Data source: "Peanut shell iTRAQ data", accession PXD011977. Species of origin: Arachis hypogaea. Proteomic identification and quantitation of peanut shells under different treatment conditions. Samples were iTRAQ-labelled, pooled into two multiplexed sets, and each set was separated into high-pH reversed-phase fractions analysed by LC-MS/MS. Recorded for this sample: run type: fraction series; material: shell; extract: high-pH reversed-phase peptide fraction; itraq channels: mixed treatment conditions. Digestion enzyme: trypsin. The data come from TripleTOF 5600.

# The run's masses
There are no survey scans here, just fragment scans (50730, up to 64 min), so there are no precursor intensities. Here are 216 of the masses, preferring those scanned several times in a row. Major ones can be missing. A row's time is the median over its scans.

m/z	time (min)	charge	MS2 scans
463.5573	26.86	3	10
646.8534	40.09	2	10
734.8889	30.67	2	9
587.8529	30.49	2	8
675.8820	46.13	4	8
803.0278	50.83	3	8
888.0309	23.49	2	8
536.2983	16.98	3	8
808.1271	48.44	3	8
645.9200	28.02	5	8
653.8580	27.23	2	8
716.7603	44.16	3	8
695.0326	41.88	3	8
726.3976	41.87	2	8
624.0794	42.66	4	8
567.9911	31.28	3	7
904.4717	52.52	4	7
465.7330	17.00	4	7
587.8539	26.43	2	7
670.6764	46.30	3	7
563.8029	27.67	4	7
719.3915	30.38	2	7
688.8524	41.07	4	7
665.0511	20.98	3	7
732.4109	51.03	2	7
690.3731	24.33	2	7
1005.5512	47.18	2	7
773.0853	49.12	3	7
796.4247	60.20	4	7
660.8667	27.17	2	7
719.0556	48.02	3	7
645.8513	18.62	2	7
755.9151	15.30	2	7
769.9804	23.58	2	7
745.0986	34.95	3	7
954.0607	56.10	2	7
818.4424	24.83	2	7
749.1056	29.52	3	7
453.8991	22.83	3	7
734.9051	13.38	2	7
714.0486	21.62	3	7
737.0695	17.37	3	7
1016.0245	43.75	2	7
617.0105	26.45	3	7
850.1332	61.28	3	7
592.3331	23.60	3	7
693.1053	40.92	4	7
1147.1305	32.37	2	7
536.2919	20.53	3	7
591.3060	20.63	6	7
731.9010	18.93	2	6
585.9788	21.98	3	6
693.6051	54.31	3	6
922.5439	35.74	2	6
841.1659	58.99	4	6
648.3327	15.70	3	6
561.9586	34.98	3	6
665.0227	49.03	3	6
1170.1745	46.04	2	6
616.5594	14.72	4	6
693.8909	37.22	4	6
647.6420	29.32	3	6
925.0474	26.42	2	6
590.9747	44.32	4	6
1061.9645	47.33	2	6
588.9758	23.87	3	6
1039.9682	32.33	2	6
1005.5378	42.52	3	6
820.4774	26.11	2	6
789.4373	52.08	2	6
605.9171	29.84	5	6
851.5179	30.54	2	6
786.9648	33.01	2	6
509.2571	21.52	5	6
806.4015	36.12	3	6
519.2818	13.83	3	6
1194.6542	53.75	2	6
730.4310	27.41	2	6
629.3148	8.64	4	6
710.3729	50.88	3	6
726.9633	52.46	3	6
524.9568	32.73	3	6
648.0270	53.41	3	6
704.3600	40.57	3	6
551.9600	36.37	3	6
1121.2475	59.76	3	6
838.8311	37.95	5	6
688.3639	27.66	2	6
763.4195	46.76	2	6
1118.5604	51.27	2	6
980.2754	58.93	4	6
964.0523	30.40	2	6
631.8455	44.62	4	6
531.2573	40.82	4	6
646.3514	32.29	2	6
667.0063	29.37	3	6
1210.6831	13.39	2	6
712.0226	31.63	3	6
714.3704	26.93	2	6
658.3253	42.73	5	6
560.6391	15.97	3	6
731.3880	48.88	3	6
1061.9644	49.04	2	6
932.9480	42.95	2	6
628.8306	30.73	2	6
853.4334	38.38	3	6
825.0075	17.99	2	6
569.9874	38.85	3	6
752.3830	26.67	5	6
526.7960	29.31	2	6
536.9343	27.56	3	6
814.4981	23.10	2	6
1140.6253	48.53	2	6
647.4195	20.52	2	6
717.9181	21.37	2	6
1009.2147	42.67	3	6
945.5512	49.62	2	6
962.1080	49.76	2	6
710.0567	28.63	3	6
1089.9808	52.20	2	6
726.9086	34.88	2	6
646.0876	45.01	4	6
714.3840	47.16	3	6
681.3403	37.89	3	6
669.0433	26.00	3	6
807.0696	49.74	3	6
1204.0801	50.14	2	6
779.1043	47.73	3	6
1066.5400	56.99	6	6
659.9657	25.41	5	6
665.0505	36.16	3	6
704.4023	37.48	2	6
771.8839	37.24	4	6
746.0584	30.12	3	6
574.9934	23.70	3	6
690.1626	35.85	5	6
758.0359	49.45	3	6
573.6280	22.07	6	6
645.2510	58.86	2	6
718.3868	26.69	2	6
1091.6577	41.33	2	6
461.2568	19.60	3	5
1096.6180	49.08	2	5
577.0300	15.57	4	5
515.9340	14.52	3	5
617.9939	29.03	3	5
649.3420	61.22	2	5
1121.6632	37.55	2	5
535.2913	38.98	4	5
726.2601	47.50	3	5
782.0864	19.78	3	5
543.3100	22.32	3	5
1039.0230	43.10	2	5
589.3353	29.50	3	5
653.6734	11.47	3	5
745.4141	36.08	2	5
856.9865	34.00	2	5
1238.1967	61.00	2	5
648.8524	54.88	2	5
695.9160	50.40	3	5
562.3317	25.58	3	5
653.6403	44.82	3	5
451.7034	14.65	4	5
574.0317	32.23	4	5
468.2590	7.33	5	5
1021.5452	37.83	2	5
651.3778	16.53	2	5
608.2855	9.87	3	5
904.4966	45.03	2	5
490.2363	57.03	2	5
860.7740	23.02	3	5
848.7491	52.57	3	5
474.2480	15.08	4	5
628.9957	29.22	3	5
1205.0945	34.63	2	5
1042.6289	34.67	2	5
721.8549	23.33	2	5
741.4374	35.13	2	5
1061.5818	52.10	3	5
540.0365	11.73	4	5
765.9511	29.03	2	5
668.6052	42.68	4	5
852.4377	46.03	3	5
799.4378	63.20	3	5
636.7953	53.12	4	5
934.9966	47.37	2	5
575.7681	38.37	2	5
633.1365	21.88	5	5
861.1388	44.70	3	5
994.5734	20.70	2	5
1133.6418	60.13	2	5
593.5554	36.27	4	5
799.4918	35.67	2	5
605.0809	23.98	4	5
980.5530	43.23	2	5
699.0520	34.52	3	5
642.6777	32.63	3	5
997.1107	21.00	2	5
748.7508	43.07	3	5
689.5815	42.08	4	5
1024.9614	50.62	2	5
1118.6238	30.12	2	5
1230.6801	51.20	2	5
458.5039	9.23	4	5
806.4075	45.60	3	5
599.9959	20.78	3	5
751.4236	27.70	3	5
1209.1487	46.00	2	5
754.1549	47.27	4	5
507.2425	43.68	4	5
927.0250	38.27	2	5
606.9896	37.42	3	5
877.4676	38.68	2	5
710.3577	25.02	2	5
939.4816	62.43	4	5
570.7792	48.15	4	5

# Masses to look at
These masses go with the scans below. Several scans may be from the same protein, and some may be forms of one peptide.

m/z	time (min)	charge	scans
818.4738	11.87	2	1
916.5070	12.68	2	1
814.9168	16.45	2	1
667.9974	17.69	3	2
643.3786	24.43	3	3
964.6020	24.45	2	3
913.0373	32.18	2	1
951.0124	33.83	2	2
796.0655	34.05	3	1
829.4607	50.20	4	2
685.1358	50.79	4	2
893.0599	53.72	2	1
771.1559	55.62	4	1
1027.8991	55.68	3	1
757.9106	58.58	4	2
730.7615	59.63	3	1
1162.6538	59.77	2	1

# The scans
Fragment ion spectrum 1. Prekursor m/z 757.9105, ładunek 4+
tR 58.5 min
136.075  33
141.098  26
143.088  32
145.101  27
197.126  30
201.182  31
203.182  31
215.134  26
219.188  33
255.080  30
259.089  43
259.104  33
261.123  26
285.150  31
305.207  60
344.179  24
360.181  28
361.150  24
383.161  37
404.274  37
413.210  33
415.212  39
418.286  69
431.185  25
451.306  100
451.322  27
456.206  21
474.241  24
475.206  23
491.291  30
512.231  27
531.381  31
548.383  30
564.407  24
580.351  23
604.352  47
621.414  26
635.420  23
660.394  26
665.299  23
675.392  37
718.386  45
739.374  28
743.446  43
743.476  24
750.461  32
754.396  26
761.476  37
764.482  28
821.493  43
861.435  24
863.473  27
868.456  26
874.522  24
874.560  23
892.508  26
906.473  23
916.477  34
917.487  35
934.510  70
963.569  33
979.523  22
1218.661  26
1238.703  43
Marked peaks:
b1	418.29
y1	451.32
b2	531.38
y3	621.41
b4-H2O	743.45
y4	750.46
b4	761.48
y5	821.49
y6-H2O	874.52
b5	874.56
y15^2	906.47
y7	963.57
Suggested sequence: (+304.21)-LLETLQGSASVDESAFLAAAEAVK(+304.21) - 90%
Likely interfering peptide: (+304.21)-GELASTAVNAPMVPSEVLTELQPYVDLAEK(+304.21), 5+, precursor 756.80. Ions: b3 604.35, b4 675.39, b6 863.47, b7 934.51, b10 1218.66

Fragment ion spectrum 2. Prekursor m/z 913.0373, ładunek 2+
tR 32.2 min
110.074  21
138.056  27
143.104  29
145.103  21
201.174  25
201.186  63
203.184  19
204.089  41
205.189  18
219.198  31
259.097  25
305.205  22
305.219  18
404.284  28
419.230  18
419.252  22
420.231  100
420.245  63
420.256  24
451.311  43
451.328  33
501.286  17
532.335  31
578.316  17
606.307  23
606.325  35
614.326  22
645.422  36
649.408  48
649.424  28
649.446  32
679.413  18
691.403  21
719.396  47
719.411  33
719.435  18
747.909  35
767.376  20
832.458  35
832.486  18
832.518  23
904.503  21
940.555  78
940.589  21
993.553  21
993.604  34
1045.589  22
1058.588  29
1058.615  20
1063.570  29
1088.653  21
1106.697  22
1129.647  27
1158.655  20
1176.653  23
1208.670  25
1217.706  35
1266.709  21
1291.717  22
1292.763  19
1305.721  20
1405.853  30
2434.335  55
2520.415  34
Marked peaks:
b1	420.25
y1	451.31
a2	578.32
b2	606.33
y3	649.42
a3	691.40
b3	719.40
b4	832.49
y5-NH3	832.52
y7	993.60
b7	1063.57
y8-H2O	1088.65
b8-H2O	1158.66
b8	1176.65
y10	1405.85
Suggested sequence: (+304.21)-DWLIGSSLPTK(+304.21) - 99%

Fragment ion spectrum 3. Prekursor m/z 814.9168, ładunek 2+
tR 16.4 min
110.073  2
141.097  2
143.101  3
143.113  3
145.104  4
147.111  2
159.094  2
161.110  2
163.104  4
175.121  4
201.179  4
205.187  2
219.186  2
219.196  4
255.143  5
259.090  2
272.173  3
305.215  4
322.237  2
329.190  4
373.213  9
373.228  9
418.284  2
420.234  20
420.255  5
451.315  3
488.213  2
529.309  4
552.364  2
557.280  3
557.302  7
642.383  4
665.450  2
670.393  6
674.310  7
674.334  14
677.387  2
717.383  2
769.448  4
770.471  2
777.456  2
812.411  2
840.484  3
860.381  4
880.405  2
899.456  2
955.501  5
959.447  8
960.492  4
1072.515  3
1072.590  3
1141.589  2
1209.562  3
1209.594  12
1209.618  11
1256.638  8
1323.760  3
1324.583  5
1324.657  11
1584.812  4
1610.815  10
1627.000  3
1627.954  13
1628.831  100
Marked peaks:
imm(H)	110.07
imm(W)	159.09
y1	175.12
y2-NH3	255.14
y2	272.17
y3	373.21
b1	420.23
a2	529.31
b2	557.30
a3	642.38
b3	670.39
y5	674.33
b4	769.45
b5	840.48
y7	860.38
b6	955.50
y8	959.45
b7	1141.59
y10	1209.59
b8	1256.64
precursor	1628.83
Suggested sequence: (+304.21)-DHIVADWDTPR - 99%

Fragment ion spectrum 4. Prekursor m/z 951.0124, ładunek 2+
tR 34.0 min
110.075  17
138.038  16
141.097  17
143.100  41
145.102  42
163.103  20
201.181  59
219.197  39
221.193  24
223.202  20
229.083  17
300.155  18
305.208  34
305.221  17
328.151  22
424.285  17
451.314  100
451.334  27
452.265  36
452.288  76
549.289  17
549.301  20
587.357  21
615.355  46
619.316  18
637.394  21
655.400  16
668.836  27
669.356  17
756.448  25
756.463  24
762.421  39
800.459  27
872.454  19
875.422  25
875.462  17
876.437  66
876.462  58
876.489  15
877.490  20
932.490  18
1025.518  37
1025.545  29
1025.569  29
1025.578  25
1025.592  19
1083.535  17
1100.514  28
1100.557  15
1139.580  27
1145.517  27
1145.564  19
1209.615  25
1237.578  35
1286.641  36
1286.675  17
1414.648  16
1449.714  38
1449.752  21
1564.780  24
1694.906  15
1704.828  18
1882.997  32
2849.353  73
Marked peaks:
a1	424.29
y1	451.31
b1	452.29
a2	587.36
b2	615.36
y3	655.40
y4	756.46
b3	762.42
b4	876.46
y7	1025.57
y8	1139.58
b7	1145.56
y9	1286.68
y10	1449.71
Suggested sequence: (+304.21)-FYFNPGDTGFK(+304.21) - 99%

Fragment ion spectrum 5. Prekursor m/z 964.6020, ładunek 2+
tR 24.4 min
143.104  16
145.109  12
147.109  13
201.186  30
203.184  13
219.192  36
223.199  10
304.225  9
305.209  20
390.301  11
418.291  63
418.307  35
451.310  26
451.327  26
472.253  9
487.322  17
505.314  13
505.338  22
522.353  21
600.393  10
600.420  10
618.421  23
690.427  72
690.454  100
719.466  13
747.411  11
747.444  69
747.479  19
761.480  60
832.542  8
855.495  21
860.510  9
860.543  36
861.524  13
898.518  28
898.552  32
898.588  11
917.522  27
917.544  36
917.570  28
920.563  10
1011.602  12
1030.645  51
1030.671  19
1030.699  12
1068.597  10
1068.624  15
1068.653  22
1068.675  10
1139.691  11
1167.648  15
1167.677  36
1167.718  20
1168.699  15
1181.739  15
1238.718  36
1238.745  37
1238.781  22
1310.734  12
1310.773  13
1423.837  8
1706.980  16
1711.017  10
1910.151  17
Marked peaks:
a1	390.30
b1	418.29
y1	451.31
b2-H2O	487.32
b2	505.34
y2	522.35
b3-H2O	600.39
b3	618.42
y4	690.45
a4	719.47
b4	747.44
y5	761.48
b5	860.54
y6	898.55
b6	917.57
b7	1030.65
y8	1068.65
b8	1167.72
y9	1181.74
b9	1238.75
y10	1310.77
y11	1423.84
Suggested sequence: (+304.21)-LSIEIGIHAPAAK(+304.21) - 99%

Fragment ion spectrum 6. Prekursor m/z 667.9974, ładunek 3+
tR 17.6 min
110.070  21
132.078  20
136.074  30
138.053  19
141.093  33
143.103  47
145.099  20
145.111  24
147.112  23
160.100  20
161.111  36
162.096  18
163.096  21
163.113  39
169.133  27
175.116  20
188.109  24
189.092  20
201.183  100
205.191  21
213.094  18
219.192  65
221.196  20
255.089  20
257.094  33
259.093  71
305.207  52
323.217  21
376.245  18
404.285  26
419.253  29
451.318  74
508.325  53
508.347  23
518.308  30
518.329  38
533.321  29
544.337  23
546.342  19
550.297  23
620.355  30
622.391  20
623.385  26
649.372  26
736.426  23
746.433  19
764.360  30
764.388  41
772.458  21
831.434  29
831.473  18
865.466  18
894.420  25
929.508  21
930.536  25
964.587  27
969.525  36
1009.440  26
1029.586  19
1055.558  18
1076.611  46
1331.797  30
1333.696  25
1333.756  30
Marked peaks:
b1	419.25
y1	451.32
y2	508.35
b2	518.33
b3	649.37
b4	764.39
Suggested sequence: (+304.21)-NVMDMNQEDIGK(+304.21) - 90%

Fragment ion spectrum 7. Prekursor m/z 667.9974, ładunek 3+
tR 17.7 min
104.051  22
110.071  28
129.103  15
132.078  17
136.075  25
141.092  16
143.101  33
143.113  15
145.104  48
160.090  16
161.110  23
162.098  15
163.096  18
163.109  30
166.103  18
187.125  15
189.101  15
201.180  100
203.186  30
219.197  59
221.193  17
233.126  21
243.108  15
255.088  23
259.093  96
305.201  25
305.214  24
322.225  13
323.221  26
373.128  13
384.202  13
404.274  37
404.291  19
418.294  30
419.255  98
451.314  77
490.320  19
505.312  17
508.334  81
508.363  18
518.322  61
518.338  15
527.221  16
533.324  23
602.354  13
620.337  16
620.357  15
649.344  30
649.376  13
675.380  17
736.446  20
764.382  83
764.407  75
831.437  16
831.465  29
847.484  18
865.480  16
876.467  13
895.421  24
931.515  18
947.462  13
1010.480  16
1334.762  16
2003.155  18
The same precursor as scan 6 and at about the same time. Recurring here: that scan's b1, b2, b3, b4 and y1.
Marked peaks:
imm(M)	104.05
b1	419.26
y1	451.31
a2	490.32
y2	508.33
b2	518.32
b3	649.38
y4	736.45
b4	764.38
y5-H2O	847.48
y5	865.48
b5	895.42
Suggested sequence: (+304.21)-NVMDMNQEDIGK(+304.21) - 99%

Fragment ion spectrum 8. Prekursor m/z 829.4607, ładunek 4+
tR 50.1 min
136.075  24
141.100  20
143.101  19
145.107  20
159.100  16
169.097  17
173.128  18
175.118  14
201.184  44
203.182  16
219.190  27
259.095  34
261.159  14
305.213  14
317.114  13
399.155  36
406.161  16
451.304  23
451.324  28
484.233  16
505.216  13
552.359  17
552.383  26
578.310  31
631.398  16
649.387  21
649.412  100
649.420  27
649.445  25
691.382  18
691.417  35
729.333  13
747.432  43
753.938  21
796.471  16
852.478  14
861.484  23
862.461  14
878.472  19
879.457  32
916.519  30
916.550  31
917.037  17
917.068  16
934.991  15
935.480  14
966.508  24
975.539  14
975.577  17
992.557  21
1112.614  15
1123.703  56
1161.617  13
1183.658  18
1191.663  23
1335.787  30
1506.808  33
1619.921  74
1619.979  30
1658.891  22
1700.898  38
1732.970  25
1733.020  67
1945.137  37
Marked peaks:
intact tag	305.21
internal-FEE	406.16
y1	451.32
y2	552.36
y3-H2O	631.40
y3	649.42
b3	691.42
y4-NH3	747.43
b8^2	753.94
y6	878.47
b11^2	916.55
b4	1123.70
b6	1335.79
b9	1619.92
b10	1733.02
b12	1945.14
Suggested sequence: (+304.21)-SWLK(+304.21)PDGNILVLFEESGGDPTK(+304.21) - 99%
Likely interfering peptide: (+304.21)-EGSITSIQAVYVPADDLTDPAPATTFAHLDATTVLSR, 5+, precursor 830.43. Ions: y1 175.12, b3 578.31, y8 862.46, b7 992.56, y16 1700.90

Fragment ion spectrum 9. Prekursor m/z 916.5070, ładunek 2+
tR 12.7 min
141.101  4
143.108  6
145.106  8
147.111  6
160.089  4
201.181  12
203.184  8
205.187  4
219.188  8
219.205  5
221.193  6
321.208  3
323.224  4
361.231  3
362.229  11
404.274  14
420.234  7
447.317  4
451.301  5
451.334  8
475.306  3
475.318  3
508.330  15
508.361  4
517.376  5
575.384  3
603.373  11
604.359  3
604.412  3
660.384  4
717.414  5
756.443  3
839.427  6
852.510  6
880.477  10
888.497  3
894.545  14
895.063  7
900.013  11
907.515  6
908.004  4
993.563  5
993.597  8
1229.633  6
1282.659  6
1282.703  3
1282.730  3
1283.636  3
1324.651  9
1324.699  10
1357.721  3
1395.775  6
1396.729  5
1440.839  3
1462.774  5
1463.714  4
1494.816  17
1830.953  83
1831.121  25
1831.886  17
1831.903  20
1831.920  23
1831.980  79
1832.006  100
Marked peaks:
b1	362.23
a2	447.32
b2	475.32
y2	508.33
a3	575.38
b3	603.37
b4	660.38
b5	717.41
y5	839.43
b6	880.48
precursor-H2O^2	907.52
precursor-NH3^2	908.00
b7	993.56
y9	1229.63
b10	1324.65
precursor	1831.98
Suggested sequence: (+304.21)-GLQGGYISEDGK(+304.21) - 90%

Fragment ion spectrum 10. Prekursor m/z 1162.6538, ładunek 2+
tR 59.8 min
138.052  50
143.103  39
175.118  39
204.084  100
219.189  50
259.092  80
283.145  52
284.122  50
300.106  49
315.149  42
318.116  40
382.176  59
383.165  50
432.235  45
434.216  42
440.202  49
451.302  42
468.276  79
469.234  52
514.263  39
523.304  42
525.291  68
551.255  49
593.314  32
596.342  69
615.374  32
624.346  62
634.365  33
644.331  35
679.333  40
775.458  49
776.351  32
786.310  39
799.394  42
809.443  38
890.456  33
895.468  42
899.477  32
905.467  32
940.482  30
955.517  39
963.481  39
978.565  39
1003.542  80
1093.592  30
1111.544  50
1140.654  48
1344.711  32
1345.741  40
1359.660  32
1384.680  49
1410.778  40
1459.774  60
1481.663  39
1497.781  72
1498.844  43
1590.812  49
Marked peaks:
y1	175.12
b1	468.28
b2	525.29
y6-H2O	644.33
y8	890.46
y9	1003.54
y12	1344.71
y13	1459.77
Suggested sequence: (+304.21)-YGVQIDIEVLDLLDTASR - 90%

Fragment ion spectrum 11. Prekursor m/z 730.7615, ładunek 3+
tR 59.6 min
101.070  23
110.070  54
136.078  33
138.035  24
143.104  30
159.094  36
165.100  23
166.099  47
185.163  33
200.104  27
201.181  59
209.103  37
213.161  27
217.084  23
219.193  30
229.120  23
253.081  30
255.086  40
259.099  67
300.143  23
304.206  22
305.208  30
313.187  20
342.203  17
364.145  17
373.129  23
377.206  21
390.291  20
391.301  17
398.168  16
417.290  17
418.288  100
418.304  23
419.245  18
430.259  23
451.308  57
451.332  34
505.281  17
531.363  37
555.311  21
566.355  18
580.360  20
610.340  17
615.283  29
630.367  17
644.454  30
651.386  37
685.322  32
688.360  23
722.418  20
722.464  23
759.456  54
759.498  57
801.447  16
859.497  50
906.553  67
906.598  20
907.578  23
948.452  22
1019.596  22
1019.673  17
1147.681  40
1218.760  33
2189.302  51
Marked peaks:
imm(Q)	101.07
imm(H)	110.07
internal-IQA	313.19
internal-ILD	342.20
b1	418.30
y5^2	430.26
y2	580.36
b3	644.45
y3	651.39
b4	759.50
y5	859.50
b5	906.55
b7	1147.68
b8	1218.76
Suggested sequence: (+304.21)-LILDFIQAIHAAEK(+304.21) - 99%

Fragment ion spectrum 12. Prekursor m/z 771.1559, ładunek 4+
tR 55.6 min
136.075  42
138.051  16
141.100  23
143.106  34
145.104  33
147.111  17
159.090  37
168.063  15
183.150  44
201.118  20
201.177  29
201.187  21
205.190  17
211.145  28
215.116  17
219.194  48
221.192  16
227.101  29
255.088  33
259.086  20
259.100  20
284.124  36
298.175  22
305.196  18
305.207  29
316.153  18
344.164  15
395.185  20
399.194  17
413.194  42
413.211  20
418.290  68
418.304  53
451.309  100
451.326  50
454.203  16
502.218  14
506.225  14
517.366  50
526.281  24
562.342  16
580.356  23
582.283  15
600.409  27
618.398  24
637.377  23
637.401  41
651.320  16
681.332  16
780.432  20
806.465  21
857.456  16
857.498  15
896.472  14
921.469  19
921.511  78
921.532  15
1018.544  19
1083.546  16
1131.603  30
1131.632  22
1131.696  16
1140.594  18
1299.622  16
Marked peaks:
imm(Y)	136.08
imm(W)	159.09
internal-GPE	284.12
internal-PLS	298.18
b1	418.29
y1	451.33
b2	517.37
b3-H2O	600.41
y2	637.40
b5	806.47
y4	857.50
b6	921.51
b7	1018.54
b8	1131.63
y7	1140.59
Suggested sequence: (+304.21)-IVTMGDPLPLSDLVDAGPEGYWK(+304.21) - 90%

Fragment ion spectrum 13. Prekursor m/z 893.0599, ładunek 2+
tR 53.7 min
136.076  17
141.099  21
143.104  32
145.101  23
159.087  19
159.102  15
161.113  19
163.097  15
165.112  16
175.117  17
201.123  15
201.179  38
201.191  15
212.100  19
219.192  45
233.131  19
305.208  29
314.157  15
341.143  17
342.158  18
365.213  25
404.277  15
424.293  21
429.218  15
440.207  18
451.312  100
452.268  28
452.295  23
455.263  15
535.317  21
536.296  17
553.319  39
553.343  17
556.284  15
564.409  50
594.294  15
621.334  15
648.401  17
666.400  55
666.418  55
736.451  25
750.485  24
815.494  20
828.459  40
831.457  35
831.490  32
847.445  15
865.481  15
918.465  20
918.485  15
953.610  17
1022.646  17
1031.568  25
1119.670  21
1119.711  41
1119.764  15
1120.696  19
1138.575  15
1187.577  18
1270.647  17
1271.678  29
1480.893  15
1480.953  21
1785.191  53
Marked peaks:
a1	424.29
y1	451.31
internal-LPPF	455.26
b2-H2O	535.32
b2	553.32
y2	564.41
b3-H2O	648.40
b3	666.42
y6	1022.65
y7	1119.71
Suggested sequence: (+304.21)-FTLPPFLTLK(+304.21) - 98%

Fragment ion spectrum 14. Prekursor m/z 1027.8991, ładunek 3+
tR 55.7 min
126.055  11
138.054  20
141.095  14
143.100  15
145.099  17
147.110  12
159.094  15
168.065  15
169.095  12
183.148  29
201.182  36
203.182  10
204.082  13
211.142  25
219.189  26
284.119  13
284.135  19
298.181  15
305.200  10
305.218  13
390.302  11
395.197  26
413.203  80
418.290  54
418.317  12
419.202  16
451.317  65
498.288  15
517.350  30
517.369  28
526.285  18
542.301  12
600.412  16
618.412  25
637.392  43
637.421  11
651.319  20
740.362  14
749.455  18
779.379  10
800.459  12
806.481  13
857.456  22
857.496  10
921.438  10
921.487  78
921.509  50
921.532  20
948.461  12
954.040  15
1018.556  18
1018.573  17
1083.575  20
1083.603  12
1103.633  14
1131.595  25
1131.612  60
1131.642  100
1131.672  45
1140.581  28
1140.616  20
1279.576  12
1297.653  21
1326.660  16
Same neutral mass as scan 12, at another charge and at about the same time. The peaks in common include scan 12's b5, b6, b7, b8, y1, y2, y4 and y7.
Marked peaks:
imm(W)	159.09
a1	390.30
internal-PLSD	413.20
b1	418.29
y1	451.32
b2	517.37
internal-PLSDL	526.29
y6^2	542.30
b3-H2O	600.41
b3	618.41
y2	637.39
b4	749.46
y3	800.46
b5	806.48
y4	857.50
b6	921.51
b7	1018.56
y6	1083.58
b8	1131.64
y7	1140.62
y9	1326.66
Suggested sequence: (+304.21)-IVTMGDPLPLSDLVDAGPEGYWK(+304.21) - 99%

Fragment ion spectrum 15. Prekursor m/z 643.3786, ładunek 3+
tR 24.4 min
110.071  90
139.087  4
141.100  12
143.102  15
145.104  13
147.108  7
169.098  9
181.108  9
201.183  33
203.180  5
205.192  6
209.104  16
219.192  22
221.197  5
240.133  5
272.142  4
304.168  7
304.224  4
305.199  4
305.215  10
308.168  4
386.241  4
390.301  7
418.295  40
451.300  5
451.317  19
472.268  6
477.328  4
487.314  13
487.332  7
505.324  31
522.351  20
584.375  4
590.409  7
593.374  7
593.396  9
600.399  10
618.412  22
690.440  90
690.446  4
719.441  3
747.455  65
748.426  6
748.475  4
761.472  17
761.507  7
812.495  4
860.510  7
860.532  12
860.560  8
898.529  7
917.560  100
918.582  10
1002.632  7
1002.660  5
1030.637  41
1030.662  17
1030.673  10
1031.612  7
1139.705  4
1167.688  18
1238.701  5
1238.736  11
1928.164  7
The same neutral mass as scan 5, in a different charge state and at about the same time. Shared peaks include that scan's b5, b6, b7, b9, y1, y2, y4 and y5.
Marked peaks:
imm(H)	110.07
internal-AP-CO	141.10
internal-AP	169.10
internal-HA-CO	181.11
internal-HA	209.10
internal-APA	240.13
internal-GIH	308.17
a1	390.30
b1	418.30
y1	451.32
a2	477.33
b2-H2O	487.31
b2	505.32
y2	522.35
a3	590.41
y3	593.40
b3-H2O	600.40
b3	618.41
y4	690.45
b4	747.46
y5	761.47
b5	860.53
y6	898.53
b6	917.56
b7	1030.64
a8	1139.71
b8	1167.69
b9	1238.74
precursor	1928.16
Suggested sequence: (+304.21)-LSIEIGIHAPAAK(+304.21) - 99%

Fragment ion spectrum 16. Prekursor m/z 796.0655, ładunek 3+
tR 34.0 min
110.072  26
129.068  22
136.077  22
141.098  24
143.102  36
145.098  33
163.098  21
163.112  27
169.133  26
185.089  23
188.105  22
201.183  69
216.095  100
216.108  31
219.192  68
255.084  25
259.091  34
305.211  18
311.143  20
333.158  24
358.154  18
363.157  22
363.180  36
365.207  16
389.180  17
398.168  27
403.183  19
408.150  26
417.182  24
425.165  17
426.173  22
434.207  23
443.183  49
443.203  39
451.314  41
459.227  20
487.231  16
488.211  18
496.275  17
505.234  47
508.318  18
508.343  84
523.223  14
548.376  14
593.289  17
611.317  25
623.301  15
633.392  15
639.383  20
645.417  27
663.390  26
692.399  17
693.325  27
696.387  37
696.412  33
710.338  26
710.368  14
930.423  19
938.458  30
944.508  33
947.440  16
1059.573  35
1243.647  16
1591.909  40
Marked peaks:
a2	188.11
b2	216.10
intact tag	305.21
internal-NFA	333.16
b4-NH3	417.18
b4	434.21
y1	451.31
b5-H2O	487.23
b5-NH3	488.21
internal-PVAID	496.28
b5	505.23
y2	508.34
y3	639.38
y4	696.41
y6	944.51
b10	947.44
y9	1243.65
Suggested sequence: TNFAAPSGSNPVAIDFTGMGK(+304.21) - 99%

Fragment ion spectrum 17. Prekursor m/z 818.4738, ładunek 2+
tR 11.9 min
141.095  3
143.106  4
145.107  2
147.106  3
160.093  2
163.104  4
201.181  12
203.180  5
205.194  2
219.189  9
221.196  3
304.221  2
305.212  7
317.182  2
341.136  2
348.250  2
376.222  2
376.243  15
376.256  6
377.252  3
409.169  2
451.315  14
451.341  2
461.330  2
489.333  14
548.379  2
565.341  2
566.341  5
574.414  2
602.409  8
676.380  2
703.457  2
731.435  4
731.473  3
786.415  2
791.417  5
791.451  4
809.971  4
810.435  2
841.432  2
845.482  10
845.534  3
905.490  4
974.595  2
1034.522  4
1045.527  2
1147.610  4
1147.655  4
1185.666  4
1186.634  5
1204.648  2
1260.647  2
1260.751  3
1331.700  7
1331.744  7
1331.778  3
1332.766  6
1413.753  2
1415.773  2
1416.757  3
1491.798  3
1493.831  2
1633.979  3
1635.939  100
Marked peaks:
intact tag	305.21
a1	348.25
b1	376.26
y1	451.32
a2	461.33
b2	489.33
y2	566.34
a3	574.41
b3	602.41
y3-H2O	676.38
a4	703.46
b4	731.47
y4	791.45
precursor-NH3^2	809.97
b5	845.48
y5	905.49
y6	1034.52
y7	1147.61
precursor	1635.94
Suggested sequence: (+304.21)-AILENPQDK(+304.21) - 99%

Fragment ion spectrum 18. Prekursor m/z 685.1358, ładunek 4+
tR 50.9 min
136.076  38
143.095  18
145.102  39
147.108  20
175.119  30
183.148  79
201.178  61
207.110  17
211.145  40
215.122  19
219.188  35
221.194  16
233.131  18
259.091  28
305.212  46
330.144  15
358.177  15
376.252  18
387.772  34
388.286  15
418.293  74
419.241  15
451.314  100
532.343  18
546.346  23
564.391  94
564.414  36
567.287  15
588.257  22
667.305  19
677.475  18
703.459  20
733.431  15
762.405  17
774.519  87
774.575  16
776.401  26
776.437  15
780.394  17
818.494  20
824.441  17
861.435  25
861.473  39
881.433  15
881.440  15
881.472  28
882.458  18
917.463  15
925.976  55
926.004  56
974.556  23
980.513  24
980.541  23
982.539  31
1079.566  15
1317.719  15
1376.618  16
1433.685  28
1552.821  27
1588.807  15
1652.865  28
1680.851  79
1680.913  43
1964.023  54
Marked peaks:
imm(Y)	136.08
intact tag	305.21
y4^2	387.77
b1	418.29
y1	451.31
y2	564.39
y3	677.48
b4	703.46
y4	774.52
b11^2	776.40
b5	818.49
b14-NH3^2	917.46
b14^2	926.00
b15^2	982.54
b9	1317.72
a12	1652.87
b12	1680.85
b15	1964.02
Suggested sequence: (+304.21)-ITAIDIDRDAYEIGLPIIK(+304.21) - 99%

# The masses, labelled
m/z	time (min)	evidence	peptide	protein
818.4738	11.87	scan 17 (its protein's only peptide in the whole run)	(+304.21)-AILENPQDK(+304.21)	NADH-cytochrome b5 reductase (A0A445CS99) (rests on one peptide)
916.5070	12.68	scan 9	(+304.21)-GLQGGYISEDGK(+304.21)	MICOS complex subunit MIC60 (A0A444ZX73)
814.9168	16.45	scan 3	(+304.21)-DHIVADWDTPR	(S)-2-hydroxy-acid oxidase (A0A445CHH2)
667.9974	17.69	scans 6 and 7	(+304.21)-NVMDMNQEDIGK(+304.21)	a variant or close relative of Agenet domain-containing protein (A0A444Z8R7)
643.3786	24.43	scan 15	(+304.21)-LSIEIGIHAPAAK(+304.21)	Bet v I/Major latex protein domain-containing protein (A0A444XZU4)
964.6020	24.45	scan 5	(+304.21)-LSIEIGIHAPAAK(+304.21)	Bet v I/Major latex protein domain-containing protein (A0A444XZU4)
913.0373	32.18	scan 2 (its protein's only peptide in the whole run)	(+304.21)-DWLIGSSLPTK(+304.21)	Insulin-degrading enzyme-like 1, peroxisomal (A0A444YHM6) (rests on one peptide)
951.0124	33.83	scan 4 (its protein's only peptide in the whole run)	(+304.21)-FYFNPGDTGFK(+304.21)	N-carbamoylputrescine amidase (A0A445AJN7) (rests on one peptide)
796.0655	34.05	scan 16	TNFAAPSGSNPVAIDFTGMGK(+304.21)	Beta-galactosidase (A0A444Y7Y6)
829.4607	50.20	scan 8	(+304.21)-SWLK(+304.21)PDGNILVLFEESGGDPTK(+304.21)	Beta-galactosidase (A0A444Y7Y6)
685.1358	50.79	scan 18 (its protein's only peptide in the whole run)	(+304.21)-ITAIDIDRDAYEIGLPIIK(+304.21)	Caffeoyl-CoA O-methyltransferase (A0A445AIC6) (rests on one peptide)
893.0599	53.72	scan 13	(+304.21)-FTLPPFLTLK(+304.21)	(S)-2-hydroxy-acid oxidase (A0A445CHH2)
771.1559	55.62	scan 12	(+304.21)-IVTMGDPLPLSDLVDAGPEGYWK(+304.21)	Agenet domain-containing protein (A0A444Z8R7)
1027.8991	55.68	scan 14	(+304.21)-IVTMGDPLPLSDLVDAGPEGYWK(+304.21)	Agenet domain-containing protein (A0A444Z8R7)
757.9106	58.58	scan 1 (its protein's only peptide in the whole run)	(+304.21)-LLETLQGSASVDESAFLAAAEAVK(+304.21)	tRNA (guanine-N(7)-)-methyltransferase non-catalytic subunit (A0A445CKJ1) (rests on one peptide)
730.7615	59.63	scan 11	(+304.21)-LILDFIQAIHAAEK(+304.21)	MICOS complex subunit MIC60 (A0A444ZX73)
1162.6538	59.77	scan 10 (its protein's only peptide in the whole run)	(+304.21)-YGVQIDIEVLDLLDTASR	UspA domain-containing protein (A0A445AJS0) (rests on one peptide)

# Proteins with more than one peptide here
- Scans 3 and 13: 2 peptides of (S)-2-hydroxy-acid oxidase (Ahy_A07g036955, A0A445CHH2). These scans cover residues 172-181 and 352-362 of its 371 residues.
- Scans 6, 7, 12 and 14: 2 peptides of Agenet domain-containing protein (Ahy_B05g078990, A0A444Z8R7) or of its close relatives.
- Scans 8 and 16: 2 peptides of Beta-galactosidase (Ahy_B08g094098, A0A444Y7Y6). These scans cover residues 622-642 and 698-719 of its 839 residues.
- Scans 9 and 11: 2 peptides of MICOS complex subunit MIC60 (Ahy_B03g063449, A0A444ZX73). These scans cover residues 299-324 of its 640 residues.